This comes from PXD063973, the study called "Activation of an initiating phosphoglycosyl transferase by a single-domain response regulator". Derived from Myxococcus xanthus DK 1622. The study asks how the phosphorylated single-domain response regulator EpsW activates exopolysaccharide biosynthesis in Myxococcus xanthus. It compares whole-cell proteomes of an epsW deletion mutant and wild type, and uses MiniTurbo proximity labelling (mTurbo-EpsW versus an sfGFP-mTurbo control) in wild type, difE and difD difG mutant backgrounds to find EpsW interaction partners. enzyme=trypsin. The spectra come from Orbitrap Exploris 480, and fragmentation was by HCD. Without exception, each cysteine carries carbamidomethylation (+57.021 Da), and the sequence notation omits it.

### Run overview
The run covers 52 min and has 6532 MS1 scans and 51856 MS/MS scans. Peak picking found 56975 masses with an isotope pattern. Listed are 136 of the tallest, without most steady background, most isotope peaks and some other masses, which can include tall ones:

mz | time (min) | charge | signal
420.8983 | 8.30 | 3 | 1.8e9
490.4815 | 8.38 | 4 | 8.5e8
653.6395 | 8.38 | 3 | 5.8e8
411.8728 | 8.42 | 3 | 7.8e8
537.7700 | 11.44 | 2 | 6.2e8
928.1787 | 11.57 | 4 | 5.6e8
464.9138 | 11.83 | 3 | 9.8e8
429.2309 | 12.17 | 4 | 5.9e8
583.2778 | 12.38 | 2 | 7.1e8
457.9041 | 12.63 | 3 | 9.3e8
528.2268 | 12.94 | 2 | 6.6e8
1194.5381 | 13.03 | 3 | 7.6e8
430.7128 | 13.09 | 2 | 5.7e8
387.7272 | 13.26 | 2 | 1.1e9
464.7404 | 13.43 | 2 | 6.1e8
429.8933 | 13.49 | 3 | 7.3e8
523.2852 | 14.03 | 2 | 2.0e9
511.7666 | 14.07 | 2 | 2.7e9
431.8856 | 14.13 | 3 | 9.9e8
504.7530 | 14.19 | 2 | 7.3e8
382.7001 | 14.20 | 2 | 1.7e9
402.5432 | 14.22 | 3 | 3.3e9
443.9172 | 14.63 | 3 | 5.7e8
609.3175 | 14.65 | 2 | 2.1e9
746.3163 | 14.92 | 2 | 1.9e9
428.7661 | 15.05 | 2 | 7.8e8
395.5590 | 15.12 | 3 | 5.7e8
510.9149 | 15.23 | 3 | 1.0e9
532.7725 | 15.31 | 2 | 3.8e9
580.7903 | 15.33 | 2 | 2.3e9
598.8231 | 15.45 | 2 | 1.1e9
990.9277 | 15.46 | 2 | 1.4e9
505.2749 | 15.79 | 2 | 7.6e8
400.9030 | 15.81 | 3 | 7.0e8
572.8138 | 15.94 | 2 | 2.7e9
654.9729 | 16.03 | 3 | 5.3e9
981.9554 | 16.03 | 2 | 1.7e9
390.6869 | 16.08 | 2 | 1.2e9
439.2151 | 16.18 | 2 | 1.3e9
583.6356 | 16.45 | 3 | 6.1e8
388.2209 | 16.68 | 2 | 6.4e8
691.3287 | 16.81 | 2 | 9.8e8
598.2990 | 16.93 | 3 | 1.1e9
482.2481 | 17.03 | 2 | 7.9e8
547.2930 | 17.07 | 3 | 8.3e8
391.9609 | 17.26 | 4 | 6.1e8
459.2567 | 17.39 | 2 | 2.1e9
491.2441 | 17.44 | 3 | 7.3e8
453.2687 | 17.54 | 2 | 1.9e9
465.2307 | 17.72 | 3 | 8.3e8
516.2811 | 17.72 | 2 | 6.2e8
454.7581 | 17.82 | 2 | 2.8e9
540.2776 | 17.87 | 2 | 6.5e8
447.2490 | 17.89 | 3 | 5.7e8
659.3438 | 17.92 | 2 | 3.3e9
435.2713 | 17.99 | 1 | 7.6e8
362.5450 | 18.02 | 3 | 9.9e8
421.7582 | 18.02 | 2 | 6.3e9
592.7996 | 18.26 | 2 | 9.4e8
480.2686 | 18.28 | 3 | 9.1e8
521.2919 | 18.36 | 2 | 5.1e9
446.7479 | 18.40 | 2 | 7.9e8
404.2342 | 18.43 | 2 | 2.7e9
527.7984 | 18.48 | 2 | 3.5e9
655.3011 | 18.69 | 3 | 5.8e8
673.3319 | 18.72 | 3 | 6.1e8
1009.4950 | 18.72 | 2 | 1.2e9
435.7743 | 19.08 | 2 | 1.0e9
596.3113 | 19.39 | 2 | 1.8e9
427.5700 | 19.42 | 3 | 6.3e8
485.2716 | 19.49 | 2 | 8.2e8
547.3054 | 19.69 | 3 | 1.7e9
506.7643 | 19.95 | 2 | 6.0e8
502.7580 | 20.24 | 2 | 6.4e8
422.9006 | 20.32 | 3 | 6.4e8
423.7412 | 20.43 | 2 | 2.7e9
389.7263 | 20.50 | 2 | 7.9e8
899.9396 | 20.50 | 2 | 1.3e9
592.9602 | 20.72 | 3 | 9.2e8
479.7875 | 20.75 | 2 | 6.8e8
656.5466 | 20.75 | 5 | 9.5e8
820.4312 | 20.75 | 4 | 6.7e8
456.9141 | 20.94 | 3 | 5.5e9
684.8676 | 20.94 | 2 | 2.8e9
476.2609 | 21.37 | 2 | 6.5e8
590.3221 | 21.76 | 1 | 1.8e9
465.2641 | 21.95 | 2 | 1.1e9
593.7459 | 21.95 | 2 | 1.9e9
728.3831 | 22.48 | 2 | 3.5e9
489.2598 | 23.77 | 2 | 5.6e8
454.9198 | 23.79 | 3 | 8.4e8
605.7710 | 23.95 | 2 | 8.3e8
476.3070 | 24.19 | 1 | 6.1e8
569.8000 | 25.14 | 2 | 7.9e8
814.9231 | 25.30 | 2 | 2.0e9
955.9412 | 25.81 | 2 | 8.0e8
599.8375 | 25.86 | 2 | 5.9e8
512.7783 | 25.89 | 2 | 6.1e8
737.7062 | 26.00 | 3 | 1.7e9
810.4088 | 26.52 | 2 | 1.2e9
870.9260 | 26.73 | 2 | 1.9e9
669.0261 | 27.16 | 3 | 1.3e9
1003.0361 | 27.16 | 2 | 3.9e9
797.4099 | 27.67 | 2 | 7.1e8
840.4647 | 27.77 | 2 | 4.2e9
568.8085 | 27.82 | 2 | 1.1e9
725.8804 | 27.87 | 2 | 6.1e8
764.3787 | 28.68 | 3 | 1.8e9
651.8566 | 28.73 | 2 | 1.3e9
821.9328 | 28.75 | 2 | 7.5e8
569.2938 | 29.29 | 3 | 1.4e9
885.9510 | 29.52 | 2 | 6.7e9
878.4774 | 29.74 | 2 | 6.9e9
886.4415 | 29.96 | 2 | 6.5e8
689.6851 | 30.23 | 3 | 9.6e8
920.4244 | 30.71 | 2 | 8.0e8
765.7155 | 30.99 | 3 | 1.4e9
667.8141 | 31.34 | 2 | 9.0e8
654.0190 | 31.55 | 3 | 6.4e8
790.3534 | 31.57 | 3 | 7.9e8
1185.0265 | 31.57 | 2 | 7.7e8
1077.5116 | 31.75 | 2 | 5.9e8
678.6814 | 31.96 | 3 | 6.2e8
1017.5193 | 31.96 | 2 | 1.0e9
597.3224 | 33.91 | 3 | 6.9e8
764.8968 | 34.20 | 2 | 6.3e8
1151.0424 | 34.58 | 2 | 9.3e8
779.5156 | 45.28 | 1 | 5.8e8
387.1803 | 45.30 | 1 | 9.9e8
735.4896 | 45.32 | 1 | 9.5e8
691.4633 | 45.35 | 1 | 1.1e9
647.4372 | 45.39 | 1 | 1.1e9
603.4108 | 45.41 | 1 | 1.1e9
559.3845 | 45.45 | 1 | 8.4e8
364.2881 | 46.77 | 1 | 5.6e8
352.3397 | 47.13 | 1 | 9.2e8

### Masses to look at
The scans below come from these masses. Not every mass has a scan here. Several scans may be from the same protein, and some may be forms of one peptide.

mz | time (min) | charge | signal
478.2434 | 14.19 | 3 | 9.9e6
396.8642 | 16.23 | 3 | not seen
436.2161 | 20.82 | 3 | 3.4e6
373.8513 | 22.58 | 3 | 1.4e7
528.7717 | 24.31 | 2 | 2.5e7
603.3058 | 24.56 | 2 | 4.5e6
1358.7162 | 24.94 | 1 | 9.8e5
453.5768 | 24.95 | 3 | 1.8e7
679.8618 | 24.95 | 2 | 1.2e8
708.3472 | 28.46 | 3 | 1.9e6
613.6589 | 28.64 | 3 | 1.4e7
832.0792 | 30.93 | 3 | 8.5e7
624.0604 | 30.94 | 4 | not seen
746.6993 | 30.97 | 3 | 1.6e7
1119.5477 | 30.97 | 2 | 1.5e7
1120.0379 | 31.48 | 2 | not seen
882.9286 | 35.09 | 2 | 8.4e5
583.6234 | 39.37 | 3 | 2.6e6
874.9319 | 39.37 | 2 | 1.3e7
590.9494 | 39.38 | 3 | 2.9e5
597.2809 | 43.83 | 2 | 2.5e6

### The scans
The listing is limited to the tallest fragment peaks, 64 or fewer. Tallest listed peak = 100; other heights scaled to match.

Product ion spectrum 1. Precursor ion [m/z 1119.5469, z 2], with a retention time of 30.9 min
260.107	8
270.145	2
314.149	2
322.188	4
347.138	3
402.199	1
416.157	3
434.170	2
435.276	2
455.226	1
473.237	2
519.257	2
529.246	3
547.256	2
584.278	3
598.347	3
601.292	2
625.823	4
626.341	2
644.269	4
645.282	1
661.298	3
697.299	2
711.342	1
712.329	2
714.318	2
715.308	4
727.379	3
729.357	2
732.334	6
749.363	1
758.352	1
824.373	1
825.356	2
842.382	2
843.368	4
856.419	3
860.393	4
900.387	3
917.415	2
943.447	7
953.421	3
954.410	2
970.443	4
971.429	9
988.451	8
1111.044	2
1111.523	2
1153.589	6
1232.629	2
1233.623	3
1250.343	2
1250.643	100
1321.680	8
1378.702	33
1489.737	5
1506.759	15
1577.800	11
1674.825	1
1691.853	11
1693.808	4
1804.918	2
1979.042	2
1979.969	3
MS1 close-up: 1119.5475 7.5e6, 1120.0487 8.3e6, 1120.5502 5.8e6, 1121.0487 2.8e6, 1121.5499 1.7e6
Fragment ions: 322.188 y2+ +FR, 435.276 y3+ +L, 727.379 y5+ +EY, 856.419 y6+ +E, 943.447 y7+ +S, 1153.589 y9+ +PL, 1250.643 y10+ +P, 625.823 y10++, 1321.680 y11+ +A, 1378.702 y12+ +G, 1506.759 y13+ +Q, 1577.800 y14+ +A, 1691.853 y15+ +N, 1804.918 y16+ +L, 260.107 b2+ +MQ, 347.138 b3+ +S, 434.170 b4+ +S, 547.256 b5+ +L, 661.298 b6+ +N, 732.334 b7+ +A, 860.393 b8+ +Q, 917.415 b9+ +G, 988.451 b10+ +A, 1232.629 y10-H2O+, 1233.623 y10-NH3+, 1489.737 y13-NH3+, 1674.825 y15-NH3+, 416.157 b4-H2O+, 529.246 b5-H2O+, 644.269 b6-NH3+, 714.318 b7-H2O+, 715.308 b7-NH3+, 842.382 b8-H2O+, 843.368 b8-NH3+, 900.387 b9-NH3+, 970.443 b10-H2O+, 971.429 b10-NH3+, 519.257 a5+, 1111.044 parent-NH3++, 314.149 NAQ internal, 402.199 SSLN internal
Match: MQSSLNAQGAPPLSEEYLFR
Confidence: 99%
From: Oxidoreductase, aldo/keto reductase family (MXAN_7043, Q1CWR7)

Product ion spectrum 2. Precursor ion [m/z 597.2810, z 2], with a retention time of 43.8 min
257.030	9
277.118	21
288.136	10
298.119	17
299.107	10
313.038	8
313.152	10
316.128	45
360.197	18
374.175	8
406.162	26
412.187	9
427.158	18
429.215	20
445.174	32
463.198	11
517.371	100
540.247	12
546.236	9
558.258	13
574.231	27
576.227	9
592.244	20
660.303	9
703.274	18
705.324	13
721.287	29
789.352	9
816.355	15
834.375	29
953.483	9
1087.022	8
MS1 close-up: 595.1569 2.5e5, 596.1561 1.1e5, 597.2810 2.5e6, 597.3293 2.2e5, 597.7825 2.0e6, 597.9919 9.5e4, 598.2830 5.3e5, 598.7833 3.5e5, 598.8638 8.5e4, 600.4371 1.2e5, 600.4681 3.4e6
Fragment ions: 360.197 y3+ +MPL, 277.118 b2+ +EF, 406.162 b3+ +E, 592.244 b4+ +W, 721.287 b5+ +E, 834.375 b6+ +L, 574.231 b4-H2O+, 703.274 b5-H2O+, 816.355 b6-H2O+, 374.175 ELM internal, 429.215 WEL internal, 445.174 EWE internal, 463.198 FEW internal, 558.258 EWEL internal
Match: EFEWELMPL
Confidence: 99%
From: Oxidoreductase, aldo/keto reductase family (MXAN_7043, Q1CWR7)

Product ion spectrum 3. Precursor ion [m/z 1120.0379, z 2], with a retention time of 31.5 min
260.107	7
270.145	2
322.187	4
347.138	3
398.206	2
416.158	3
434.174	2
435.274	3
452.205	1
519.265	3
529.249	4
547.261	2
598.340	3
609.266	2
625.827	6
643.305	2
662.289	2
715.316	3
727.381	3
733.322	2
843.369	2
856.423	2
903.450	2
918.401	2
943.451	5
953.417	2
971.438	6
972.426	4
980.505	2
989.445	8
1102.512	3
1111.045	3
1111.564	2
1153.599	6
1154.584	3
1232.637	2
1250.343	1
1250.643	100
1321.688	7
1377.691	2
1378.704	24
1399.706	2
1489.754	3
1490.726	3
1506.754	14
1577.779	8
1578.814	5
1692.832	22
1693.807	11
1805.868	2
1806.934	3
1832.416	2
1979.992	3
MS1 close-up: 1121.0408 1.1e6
Relative to scan 1, this peptide measures about 0.98 Da heavier. Recurring here: that scan's y7+, y9+, y10+, y10++, y11+, y12+, y13+ and y14+. Shifted by that mass: that scan's b6+ to 662.289, b7+ to 733.322, b9+ to 918.401, b10+ to 989.445, y15+ to 1692.832.
Fragment ions: 322.187 y2+ +FR, 435.274 y3+ +L, 598.340 y4+ +Y, 727.381 y5+ +E, 856.423 y6+ +E, 943.451 y7+ +S, 1153.599 y9+ +PL, 1250.643 y10+ +P, 625.827 y10++, 1321.688 y11+ +A, 1378.704 y12+ +G, 1506.754 y13+ +Q, 1577.779 y14+ +A, 1692.832 y15+ +N[Deamidated], 903.450 y16++ +L, 1979.992 y18+ +SS, 260.107 b2+ +MQ, 347.138 b3+ +S, 434.174 b4+ +S, 547.261 b5+ +L, 662.289 b6+ +N[Deamidated], 733.322 b7+ +A, 918.401 b9+ +QG, 989.445 b10+ +A, 1232.637 y10-H2O+, 1489.754 y13-NH3+, 416.158 b4-H2O+, 529.249 b5-H2O+, 715.316 b7-H2O+, 843.369 b8-H2O+, 971.438 b10-H2O+, 972.426 b10-NH3+, 519.265 a5+, 1111.045 parent-H2O++
Match: MQSSLN[Deamidated]AQGAPPLSEEYLFR
Confidence: 99%
From: Oxidoreductase, aldo/keto reductase family (MXAN_7043, Q1CWR7)

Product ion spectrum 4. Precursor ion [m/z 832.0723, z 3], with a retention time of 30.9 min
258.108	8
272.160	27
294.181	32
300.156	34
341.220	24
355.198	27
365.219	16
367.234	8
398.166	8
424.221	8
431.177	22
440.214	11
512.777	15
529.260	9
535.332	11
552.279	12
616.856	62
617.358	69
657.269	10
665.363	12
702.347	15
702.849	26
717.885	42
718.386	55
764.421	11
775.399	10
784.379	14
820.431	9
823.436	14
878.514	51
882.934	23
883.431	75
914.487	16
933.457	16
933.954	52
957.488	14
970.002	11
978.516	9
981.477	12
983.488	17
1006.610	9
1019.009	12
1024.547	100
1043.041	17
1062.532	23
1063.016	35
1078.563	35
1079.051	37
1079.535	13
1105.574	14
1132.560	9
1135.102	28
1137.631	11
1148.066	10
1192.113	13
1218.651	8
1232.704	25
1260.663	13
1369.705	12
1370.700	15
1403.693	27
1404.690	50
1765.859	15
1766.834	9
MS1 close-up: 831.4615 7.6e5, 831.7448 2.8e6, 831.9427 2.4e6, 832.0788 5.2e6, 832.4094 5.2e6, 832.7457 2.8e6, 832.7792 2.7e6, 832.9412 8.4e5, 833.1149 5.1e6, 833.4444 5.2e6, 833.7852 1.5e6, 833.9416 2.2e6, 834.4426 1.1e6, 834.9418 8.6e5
Fragment ions: none made
Match: unidentified

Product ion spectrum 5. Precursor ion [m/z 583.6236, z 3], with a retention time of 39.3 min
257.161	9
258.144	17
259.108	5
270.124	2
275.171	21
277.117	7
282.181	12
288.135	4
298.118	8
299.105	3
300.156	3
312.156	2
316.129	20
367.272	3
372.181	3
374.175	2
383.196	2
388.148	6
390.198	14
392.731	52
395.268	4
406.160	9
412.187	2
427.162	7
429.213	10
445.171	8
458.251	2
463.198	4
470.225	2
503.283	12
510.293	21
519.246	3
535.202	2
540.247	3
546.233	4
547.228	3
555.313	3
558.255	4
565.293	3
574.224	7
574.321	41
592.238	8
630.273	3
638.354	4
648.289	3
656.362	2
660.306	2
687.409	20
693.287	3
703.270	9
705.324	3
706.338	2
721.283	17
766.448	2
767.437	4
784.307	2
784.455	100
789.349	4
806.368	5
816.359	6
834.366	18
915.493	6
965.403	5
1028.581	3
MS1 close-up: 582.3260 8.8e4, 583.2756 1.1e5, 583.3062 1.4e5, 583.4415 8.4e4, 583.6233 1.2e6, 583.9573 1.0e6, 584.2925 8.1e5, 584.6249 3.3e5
Against scan 2, the neutral mass is about 555.30 Da heavier. The peaks in common include scan 2's b2+, b3+, b4+, b5+ and b6+. Moved by the same mass: that scan's y3+ to 915.493 (y8+ here).
Fragment ions: 275.171 y2+ +QK, 390.198 y3+ +D, 503.283 y4+ +L, 574.321 y5+ +A, 687.409 y6+ +L, 784.455 y7+ +P, 392.731 y7++, 915.493 y8+ +M, 458.251 y8++, 1028.581 y9+ +L, 277.117 b2+ +EF, 406.160 b3+ +E, 592.238 b4+ +W, 721.283 b5+ +E, 834.366 b6+ +L, 965.403 b7+ +M, 257.161 y2-H2O+, 258.144 y2-NH3+, 766.448 y7-H2O+, 259.108 b2-H2O+, 388.148 b3-H2O+, 574.224 b4-H2O+, 703.270 b5-H2O+, 816.359 b6-H2O+, 693.287 a5+, 806.368 a6+, 282.181 PLA internal, 288.135 EW-CO internal, 298.118 EW-H2O internal, 300.156 ALD internal, 316.129 EW internal, 374.175 ELM internal, 395.268 PLAL internal, 427.162 EWE-H2O internal, 429.213 WEL internal, 445.171 EWE internal, 463.198 FEW internal, 510.293 PLALD internal, 558.255 EWEL internal, 638.354 PLALDQ internal
Match: EFEWELMPLALDQK
Confidence: 99%
From: Oxidoreductase, aldo/keto reductase family (MXAN_7043, Q1CWR7)

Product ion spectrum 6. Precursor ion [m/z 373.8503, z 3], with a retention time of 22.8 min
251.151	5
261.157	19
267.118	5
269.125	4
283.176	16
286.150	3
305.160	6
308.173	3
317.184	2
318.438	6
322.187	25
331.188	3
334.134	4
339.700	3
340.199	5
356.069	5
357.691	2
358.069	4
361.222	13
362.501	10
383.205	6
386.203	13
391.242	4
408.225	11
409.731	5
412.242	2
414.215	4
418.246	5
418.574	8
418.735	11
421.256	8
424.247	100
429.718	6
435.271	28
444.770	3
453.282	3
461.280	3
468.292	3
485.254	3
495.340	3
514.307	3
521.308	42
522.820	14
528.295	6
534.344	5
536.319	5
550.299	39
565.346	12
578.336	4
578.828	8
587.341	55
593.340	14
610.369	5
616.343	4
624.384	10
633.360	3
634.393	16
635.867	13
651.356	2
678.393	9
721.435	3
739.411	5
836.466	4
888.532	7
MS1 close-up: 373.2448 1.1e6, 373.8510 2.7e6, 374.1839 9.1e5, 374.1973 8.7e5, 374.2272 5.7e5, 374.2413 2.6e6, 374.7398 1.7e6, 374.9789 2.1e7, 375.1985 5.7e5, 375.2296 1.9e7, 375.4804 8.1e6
Fragment ions: 391.242 y3+ +LMK, 528.295 y4+ +H, 357.691 y5++ +W, 386.203 y6++ +G, 429.718 y7++ +S
Match: NFSGWHLMK
Confidence: 70%
From: Oxidoreductase, aldo/keto reductase family (MXAN_7043, Q1CWR7), if the peptide is right

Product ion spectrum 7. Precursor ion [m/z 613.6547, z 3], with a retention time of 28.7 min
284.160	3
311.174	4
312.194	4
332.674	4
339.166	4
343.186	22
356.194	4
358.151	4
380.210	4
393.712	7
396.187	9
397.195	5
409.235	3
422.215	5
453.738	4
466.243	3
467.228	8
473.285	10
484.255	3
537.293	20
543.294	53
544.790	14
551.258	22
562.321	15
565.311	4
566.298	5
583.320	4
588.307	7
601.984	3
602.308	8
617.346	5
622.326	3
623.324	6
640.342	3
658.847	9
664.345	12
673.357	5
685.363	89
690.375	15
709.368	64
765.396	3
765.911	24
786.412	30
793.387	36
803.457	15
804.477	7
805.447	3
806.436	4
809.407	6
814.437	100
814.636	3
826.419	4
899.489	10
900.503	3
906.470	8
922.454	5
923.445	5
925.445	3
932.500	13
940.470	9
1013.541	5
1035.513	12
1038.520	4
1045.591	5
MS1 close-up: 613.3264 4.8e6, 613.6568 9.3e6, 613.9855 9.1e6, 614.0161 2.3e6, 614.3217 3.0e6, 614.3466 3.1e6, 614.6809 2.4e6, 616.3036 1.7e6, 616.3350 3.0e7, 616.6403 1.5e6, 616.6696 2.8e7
Fragment ions: 473.285 y4+, 588.307 y5+ +D, 685.363 y6+ +P, 343.186 y6++, 786.412 y7+ +T, 393.712 y7++, 899.489 y8+ +L, 1013.541 y9+ +N, 356.194 b3+ +QNL, 484.255 b5+ +GA, 583.320 b6+ +V, 640.342 b7+ +G, 826.419 b8+ +W, 940.470 b9+ +N, 339.166 b3-NH3+, 396.187 b4-NH3+, 466.243 b5-H2O+, 467.228 b5-NH3+, 565.311 b6-H2O+, 566.298 b6-NH3+, 622.326 b7-H2O+, 922.454 b9-H2O+, 923.445 b9-NH3+, 312.194 LTP internal, 358.151 GWN internal
Match: QNLGAVGWNLTPDQVAR
Confidence: 99%
From: Oxidoreductase, aldo/keto reductase family (MXAN_7043, Q1CWR7)

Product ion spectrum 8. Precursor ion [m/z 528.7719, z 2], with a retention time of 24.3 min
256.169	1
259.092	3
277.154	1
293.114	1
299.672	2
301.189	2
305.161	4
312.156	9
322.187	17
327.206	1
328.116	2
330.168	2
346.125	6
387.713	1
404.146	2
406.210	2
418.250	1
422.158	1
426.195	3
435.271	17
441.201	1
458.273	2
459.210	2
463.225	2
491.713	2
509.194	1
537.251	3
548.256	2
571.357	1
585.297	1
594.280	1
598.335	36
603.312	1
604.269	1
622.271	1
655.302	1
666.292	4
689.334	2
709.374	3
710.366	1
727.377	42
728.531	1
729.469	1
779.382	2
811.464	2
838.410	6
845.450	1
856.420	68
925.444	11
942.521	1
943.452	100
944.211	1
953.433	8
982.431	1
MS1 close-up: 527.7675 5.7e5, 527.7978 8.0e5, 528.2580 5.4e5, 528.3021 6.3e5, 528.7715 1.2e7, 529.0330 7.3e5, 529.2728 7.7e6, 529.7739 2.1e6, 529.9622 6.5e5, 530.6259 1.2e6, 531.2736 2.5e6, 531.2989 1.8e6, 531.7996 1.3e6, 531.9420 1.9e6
Relative to scan 1, this peptide measures about 1181.55 Da lighter. Recurring here: scan 1's y2+, y3+, y5+, y6+ and y7+.
Fragment ions: 322.187 y2+ +FR, 435.271 y3+ +L, 598.335 y4+ +Y, 299.672 y4++, 727.377 y5+ +E, 856.420 y6+ +E, 943.452 y7+ +S, 330.168 b3+ +LSE, 459.210 b4+ +E, 622.271 b5+ +Y, 305.161 y2-NH3+, 709.374 y5-H2O+, 838.410 y6-H2O+, 925.444 y7-H2O+, 463.225 y7-H2O++, 312.156 b3-H2O+, 441.201 b4-H2O+, 594.280 a5+, 259.092 EE internal, 277.154 YL internal, 293.114 EY internal, 328.116 SEE-H2O internal, 346.125 SEE internal, 404.146 EEY-H2O internal, 422.158 EEY internal
Match: LSEEYLFR
Confidence: 99%
From: Oxidoreductase, aldo/keto reductase family (MXAN_7043, Q1CWR7)

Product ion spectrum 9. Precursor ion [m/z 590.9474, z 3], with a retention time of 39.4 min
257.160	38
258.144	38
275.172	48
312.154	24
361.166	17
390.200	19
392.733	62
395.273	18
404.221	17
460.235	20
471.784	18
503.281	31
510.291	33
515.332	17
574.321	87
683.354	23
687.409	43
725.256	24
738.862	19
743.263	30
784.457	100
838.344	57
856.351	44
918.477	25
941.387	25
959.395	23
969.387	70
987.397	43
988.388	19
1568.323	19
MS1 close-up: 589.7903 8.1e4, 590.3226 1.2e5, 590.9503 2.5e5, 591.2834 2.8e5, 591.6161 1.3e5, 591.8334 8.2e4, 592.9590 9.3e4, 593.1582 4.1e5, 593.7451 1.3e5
Relative to scan 5, this peptide measures about 21.97 Da heavier. The peaks in common include that scan's y2+, y3+, y4+, y5+, y6+, y7+ and y7++. Shifted by that mass: scan 5's b5+ to 743.263, b6+ to 856.351, b7+ to 987.397.
Fragment ions: 275.172 y2+ +QK, 390.200 y3+ +D, 503.281 y4+ +L, 574.321 y5+ +A, 687.409 y6+ +L, 784.457 y7+ +P, 392.733 y7++, 683.354 y11++, 743.263 b5+, 856.351 b6+ +L, 987.397 b7+ +M, 257.160 y2-H2O+, 258.144 y2-NH3+, 738.862 y12-H2O++, 725.256 b5-H2O+, 838.344 b6-H2O+, 969.387 b7-H2O+, 959.395 a7+, 510.291 PLALD internal
Match: EFEWELMPLALDQK + a sodium ion in place of a proton (+21.982 Da) (site open)
Confidence: 90%
From: Oxidoreductase, aldo/keto reductase family (MXAN_7043, Q1CWR7)

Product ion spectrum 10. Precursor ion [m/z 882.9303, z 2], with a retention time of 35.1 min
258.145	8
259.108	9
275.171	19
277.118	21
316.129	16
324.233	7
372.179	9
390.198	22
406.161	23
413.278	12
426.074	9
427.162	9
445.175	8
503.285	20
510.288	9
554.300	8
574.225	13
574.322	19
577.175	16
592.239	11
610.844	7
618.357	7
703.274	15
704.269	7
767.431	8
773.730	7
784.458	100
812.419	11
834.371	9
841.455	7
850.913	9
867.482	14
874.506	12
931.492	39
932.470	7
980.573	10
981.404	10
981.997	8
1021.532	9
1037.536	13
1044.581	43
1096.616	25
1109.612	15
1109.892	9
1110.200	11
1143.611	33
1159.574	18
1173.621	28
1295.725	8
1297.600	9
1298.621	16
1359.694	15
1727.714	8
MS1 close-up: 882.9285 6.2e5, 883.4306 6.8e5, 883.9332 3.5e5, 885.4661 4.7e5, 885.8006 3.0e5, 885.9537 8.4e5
Against scan 5, the neutral mass is about 16.00 Da heavier. The peaks in common include scan 5's b3+, b4+, b6+, y2+, y3+, y4+, y5+ and y7+. Moved by the same mass: scan 5's b7+ to 981.404, y8+ to 931.492, y9+ to 1044.581.
Fragment ions: 275.171 y2+ +QK, 390.198 y3+ +D, 503.285 y4+ +L, 574.322 y5+ +A, 784.458 y7+ +PL, 931.492 y8+ +M[Oxidation], 1044.581 y9+ +L, 1173.621 y10+ +E, 1359.694 y11+ +W, 277.118 b2+ +EF, 406.161 b3+ +E, 592.239 b4+ +W, 834.371 b6+ +EL, 981.404 b7+ +M[Oxidation], 258.145 y2-NH3+, 767.431 y7-NH3+, 980.573 y9-CH4SO+, 259.108 b2-H2O+, 574.225 b4-H2O+, 703.274 b5-H2O+, 316.129 EW internal, 427.162 EWE-H2O internal, 445.175 EWE internal
Match: EFEWELM[Oxidation]PLALDQK
Confidence: 99%
From: Oxidoreductase, aldo/keto reductase family (MXAN_7043, Q1CWR7)

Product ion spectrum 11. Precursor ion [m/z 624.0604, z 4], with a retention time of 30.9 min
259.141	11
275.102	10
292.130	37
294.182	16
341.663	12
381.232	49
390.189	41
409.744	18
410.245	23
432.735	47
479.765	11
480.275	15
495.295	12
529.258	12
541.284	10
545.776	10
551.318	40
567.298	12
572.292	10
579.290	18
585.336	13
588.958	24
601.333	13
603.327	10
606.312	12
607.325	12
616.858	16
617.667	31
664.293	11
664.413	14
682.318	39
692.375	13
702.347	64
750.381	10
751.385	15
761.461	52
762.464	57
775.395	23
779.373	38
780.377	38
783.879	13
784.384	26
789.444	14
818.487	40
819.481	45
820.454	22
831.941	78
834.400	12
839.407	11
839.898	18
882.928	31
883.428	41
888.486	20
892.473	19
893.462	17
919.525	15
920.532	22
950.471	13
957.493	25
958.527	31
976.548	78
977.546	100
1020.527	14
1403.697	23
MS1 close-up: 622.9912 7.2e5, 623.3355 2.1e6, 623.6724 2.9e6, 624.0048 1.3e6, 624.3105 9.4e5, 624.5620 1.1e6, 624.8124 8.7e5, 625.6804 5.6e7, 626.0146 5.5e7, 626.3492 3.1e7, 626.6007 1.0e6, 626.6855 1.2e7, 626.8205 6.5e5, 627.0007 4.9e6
Fragment ions: 579.290 y5+, 692.375 y6+ +L, 957.493 y8+ +HQ, 572.292 y9++ +W, 1403.697 y11+ +PY, 702.347 y11++, 783.879 y12++ +Y, 834.400 y13++ +T, 882.928 y14++ +P, 588.958 y14+++, 529.258 b6+, 883.428 y14++ 13C
Match: LDAASAVTPTYPYWHQLGFAER
Confidence: 90%
From: Oxidoreductase, aldo/keto reductase family (MXAN_7043, Q1CWR7)
Apparently also in the isolation window: YQKFDPIGTGPLGTVFK (3+), giving 292.130 b2+, 294.182 y2+, 551.318 y5+, 567.298 b4+, 682.318 b5+, 761.461 y7+, 779.373 b6+, 919.525 y9+, 976.548 y10+

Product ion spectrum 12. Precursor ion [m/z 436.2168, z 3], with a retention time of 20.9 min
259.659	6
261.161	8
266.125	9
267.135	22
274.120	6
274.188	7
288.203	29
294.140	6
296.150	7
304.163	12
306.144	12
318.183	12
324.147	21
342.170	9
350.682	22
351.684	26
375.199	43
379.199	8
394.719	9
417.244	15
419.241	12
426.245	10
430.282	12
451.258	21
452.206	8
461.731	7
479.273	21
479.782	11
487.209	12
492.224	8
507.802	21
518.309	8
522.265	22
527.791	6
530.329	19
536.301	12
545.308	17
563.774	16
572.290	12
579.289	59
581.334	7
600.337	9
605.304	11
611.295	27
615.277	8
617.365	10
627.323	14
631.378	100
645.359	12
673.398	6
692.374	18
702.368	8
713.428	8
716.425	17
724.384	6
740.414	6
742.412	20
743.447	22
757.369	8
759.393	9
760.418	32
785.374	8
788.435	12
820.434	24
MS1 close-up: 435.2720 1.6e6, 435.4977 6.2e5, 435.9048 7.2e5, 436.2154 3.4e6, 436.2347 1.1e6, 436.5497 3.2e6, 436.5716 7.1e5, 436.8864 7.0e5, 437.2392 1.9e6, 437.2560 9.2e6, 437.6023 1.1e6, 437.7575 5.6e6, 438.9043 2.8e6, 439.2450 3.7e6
Against scan 11, this peptide measures about 1186.58 Da lighter. Shared peaks include scan 11's y5+, y6+ and y9++.
Fragment ions: 304.163 y2+ +ER, 375.199 y3+ +A, 522.265 y4+ +F, 579.289 y5+ +G, 692.374 y6+ +L, 820.434 y7+ +Q, 572.290 y9++ +WH, 487.209 b3+ +YWH, 785.374 b6+ +QLG, 563.774 y9-NH3++, 318.183 LGF internal, 452.206 WHQ internal
Match: YWHQLGFAER
Confidence: 99%
From: Oxidoreductase, aldo/keto reductase family (MXAN_7043, Q1CWR7)

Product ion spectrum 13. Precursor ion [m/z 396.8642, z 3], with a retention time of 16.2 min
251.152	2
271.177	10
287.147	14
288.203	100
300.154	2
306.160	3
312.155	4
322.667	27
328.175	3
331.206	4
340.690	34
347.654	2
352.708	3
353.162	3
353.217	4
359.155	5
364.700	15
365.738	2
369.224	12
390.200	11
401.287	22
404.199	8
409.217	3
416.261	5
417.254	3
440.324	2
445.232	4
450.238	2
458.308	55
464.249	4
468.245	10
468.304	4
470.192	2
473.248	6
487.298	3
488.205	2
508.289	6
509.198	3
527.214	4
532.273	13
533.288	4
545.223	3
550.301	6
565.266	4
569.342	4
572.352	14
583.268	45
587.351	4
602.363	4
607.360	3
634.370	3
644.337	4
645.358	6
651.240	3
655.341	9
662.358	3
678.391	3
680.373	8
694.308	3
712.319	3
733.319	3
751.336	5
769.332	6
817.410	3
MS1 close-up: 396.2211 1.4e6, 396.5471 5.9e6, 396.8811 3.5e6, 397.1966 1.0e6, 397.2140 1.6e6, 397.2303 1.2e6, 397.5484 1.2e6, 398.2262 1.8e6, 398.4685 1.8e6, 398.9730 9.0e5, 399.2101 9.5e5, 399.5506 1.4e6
Fragment ions: none made
Match: not identified

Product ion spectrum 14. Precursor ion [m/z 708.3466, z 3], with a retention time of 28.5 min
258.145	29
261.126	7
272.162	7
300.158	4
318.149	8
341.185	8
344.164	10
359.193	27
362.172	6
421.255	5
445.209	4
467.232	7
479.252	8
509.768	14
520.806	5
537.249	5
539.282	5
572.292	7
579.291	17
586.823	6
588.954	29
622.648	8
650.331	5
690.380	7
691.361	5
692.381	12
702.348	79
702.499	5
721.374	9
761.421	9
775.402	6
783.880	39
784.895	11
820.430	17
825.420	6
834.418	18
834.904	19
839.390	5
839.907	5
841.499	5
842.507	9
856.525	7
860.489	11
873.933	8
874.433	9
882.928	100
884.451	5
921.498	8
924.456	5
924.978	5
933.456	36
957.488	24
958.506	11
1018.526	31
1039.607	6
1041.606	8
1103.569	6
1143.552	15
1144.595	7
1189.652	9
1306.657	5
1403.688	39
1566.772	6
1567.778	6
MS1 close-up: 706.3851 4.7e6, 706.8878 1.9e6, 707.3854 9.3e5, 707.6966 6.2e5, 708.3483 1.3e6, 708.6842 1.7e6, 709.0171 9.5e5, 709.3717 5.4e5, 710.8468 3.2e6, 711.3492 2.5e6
Compared with scan 11, this peptide measures about 370.19 Da lighter. Shared peaks include that scan's y6+, y8+, y9++, y11+, y11++, y12++, y13++ and y14++.
Fragment ions: 579.291 y5+, 692.381 y6+ +L, 820.430 y7+ +Q, 957.488 y8+ +H, 479.252 y8++, 1143.552 y9+ +W, 572.292 y9++, 1306.657 y10+ +Y, 1403.688 y11+ +P, 702.348 y11++, 1566.772 y12+ +Y, 783.880 y12++, 834.418 y13++ +T, 882.928 y14++ +P, 933.456 y15++ +T, 258.145 b3+ +SAV, 359.193 b4+ +T, 873.933 y14-H2O++, 924.456 y15-H2O++, 341.185 b4-H2O+, 539.282 b6-H2O+, 261.126 YP internal, 272.162 AVT internal, 300.158 TPT internal, 344.164 PTY-H2O internal, 362.172 PTY internal, 874.433 y14-H2O++ 13C, 1567.778 y12+ 13C
Match: SAVTPTYPYWHQLGFAER
Confidence: 99%
From: Oxidoreductase, aldo/keto reductase family (MXAN_7043, Q1CWR7)

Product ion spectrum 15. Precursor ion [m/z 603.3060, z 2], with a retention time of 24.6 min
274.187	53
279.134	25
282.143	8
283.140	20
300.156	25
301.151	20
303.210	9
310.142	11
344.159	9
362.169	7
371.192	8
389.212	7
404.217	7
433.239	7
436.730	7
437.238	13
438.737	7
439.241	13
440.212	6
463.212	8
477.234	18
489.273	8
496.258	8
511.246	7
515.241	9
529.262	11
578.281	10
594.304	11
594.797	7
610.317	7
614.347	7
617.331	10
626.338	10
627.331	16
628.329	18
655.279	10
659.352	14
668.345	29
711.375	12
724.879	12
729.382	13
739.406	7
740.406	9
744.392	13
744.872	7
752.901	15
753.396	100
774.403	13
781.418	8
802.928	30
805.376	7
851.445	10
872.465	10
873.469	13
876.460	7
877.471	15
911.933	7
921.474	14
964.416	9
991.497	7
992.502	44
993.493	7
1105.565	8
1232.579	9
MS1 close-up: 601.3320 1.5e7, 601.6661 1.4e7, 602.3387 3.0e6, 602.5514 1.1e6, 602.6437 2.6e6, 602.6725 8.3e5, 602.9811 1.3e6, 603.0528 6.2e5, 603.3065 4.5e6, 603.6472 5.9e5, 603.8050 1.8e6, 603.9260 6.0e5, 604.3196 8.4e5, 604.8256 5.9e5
Fragment ions: 279.134 y2+ +YP, 477.234 y4+ +PT, 578.281 y5+ +T, 300.156 b3+ +LDA, 371.192 b4+ +A, 529.262 b6+ +SA, 628.329 b7+ +V, 729.382 b8+ +T, 362.169 y3-H2O+, 282.143 b3-H2O+, 440.212 b5-H2O+, 511.246 b6-H2O+, 610.317 b7-H2O+, 594.304 parent-H2O++, 594.797 parent-NH3++, 301.151 AASA internal
Match: LDAASAVTPTYP
Confidence: 99%
From: Oxidoreductase, aldo/keto reductase family (MXAN_7043, Q1CWR7)

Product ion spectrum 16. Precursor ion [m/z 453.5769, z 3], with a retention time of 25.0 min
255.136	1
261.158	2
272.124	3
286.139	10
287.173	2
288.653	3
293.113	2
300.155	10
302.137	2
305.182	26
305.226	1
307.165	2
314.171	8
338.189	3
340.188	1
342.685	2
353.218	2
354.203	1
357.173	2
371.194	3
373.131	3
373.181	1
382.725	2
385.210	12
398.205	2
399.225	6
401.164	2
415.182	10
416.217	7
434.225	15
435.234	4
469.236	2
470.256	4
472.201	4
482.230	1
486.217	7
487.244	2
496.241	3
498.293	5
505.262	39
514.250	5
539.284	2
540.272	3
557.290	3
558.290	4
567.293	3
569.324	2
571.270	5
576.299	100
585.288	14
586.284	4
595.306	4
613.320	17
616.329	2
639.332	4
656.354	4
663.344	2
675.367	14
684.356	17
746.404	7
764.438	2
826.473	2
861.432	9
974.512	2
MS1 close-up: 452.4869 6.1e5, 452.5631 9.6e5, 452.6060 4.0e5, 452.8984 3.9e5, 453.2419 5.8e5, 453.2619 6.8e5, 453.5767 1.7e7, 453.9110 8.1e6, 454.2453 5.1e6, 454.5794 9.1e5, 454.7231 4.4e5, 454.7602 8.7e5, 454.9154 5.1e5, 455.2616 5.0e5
Fragment ions: 305.182 y3+ +TGK, 434.225 y4+ +E, 505.262 y5+ +A, 576.299 y6+ +A, 288.653 y6++, 675.367 y7+ +V, 338.189 y7++, 746.404 y8+ +A, 861.432 y9+ +D, 974.512 y10+ +L, 314.171 b3+ +VVD, 385.210 b4+ +A, 498.293 b5+ +L, 613.320 b6+ +D, 684.356 b7+ +A, 287.173 y3-H2O+, 416.217 y4-H2O+, 558.290 y6-H2O+, 595.306 b6-H2O+, 272.124 AAE internal, 286.139 VDA internal, 300.155 DAL internal, 302.137 AET internal, 371.194 ALDA internal, 399.225 VDAL internal, 415.182 DALD internal
Match: VVDALDAVAAETGK
Confidence: 99%
From: Oxidoreductase, aldo/keto reductase family (MXAN_7043, Q1CWR7)

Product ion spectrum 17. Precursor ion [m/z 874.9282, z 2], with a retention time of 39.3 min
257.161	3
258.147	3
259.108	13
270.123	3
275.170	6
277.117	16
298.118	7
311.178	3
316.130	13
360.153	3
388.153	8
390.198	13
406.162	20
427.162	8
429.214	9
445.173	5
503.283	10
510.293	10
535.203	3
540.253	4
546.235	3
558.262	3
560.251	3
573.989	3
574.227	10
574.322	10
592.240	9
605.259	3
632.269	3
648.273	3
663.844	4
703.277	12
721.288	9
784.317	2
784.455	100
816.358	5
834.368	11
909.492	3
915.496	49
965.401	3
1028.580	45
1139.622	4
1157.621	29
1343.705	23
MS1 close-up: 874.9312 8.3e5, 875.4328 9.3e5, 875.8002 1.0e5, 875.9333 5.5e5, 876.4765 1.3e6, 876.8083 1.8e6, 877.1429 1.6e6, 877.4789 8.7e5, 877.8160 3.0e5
The same neutral mass as scan 5, at another charge and at about the same time. Recurring here: scan 5's b7+, y2+, y3+, y4+, y5+, y7+, y8+ and y9+.
Fragment ions: 275.170 y2+ +QK, 390.198 y3+ +D, 503.283 y4+ +L, 574.322 y5+ +A, 784.455 y7+ +PL, 915.496 y8+ +M, 1028.580 y9+ +L, 1157.621 y10+ +E, 1343.705 y11+ +W, 277.117 b2+ +EF, 406.162 b3+ +E, 592.240 b4+ +W, 721.288 b5+ +E, 834.368 b6+ +L, 965.401 b7+ +M, 257.161 y2-H2O+, 258.147 y2-NH3+, 1139.622 y10-H2O+, 663.844 y11-NH3++, 259.108 b2-H2O+, 388.153 b3-H2O+, 574.227 b4-H2O+, 703.277 b5-H2O+, 816.358 b6-H2O+, 298.118 EW-H2O internal, 316.130 EW internal, 427.162 EWE-H2O internal, 429.214 WEL internal, 445.173 EWE internal, 510.293 PLALD internal, 560.251 WELM internal
Match: EFEWELMPLALDQK
Confidence: 99%
From: Oxidoreductase, aldo/keto reductase family (MXAN_7043, Q1CWR7)

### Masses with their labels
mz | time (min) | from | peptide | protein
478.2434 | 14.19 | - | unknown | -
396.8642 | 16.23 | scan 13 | unknown | -
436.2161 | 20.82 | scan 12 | YWHQLGFAER | Oxidoreductase, aldo/keto reductase family (Q1CWR7)
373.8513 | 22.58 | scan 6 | NFSGWHLMK (uncertain) | Oxidoreductase, aldo/keto reductase family (Q1CWR7), if the peptide is right
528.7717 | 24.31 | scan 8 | LSEEYLFR | Oxidoreductase, aldo/keto reductase family (Q1CWR7)
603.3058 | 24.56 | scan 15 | LDAASAVTPTYP | Oxidoreductase, aldo/keto reductase family (Q1CWR7)
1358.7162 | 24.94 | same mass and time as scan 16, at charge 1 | VVDALDAVAAETGK | Oxidoreductase, aldo/keto reductase family (Q1CWR7)
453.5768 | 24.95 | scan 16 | VVDALDAVAAETGK | Oxidoreductase, aldo/keto reductase family (Q1CWR7)
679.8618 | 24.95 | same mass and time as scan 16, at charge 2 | VVDALDAVAAETGK | Oxidoreductase, aldo/keto reductase family (Q1CWR7)
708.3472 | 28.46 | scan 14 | SAVTPTYPYWHQLGFAER | Oxidoreductase, aldo/keto reductase family (Q1CWR7)
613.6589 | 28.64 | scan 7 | QNLGAVGWNLTPDQVAR | Oxidoreductase, aldo/keto reductase family (Q1CWR7)
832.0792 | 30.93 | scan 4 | unknown | -
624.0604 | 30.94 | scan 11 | LDAASAVTPTYPYWHQLGFAER | Oxidoreductase, aldo/keto reductase family (Q1CWR7)
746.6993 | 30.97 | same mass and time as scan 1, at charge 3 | MQSSLNAQGAPPLSEEYLFR | Oxidoreductase, aldo/keto reductase family (Q1CWR7)
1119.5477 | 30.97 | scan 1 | MQSSLNAQGAPPLSEEYLFR | Oxidoreductase, aldo/keto reductase family (Q1CWR7)
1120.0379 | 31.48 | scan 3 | MQSSLN[Deamidated]AQGAPPLSEEYLFR | Oxidoreductase, aldo/keto reductase family (Q1CWR7)
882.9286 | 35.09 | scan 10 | EFEWELM[Oxidation]PLALDQK | Oxidoreductase, aldo/keto reductase family (Q1CWR7)
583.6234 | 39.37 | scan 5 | EFEWELMPLALDQK | Oxidoreductase, aldo/keto reductase family (Q1CWR7)
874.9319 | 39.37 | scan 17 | EFEWELMPLALDQK | Oxidoreductase, aldo/keto reductase family (Q1CWR7)
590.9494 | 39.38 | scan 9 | EFEWELMPLALDQK, carrying a sodium ion in place of a proton (+21.982 Da) at an undetermined site | Oxidoreductase, aldo/keto reductase family (Q1CWR7)
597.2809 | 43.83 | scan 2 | EFEWELMPL | Oxidoreductase, aldo/keto reductase family (Q1CWR7)

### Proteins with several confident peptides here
- Scans 1, 2, 3, 5, 7, 8, 9, 10, 11, 12, 14, 15, 16 and 17: 10 peptides of Oxidoreductase, aldo/keto reductase family (MXAN_7043, Q1CWR7). These scans cover residues 195-208, 238-271 and 302-340 of its 348 residues. Scan 6 may belong here too.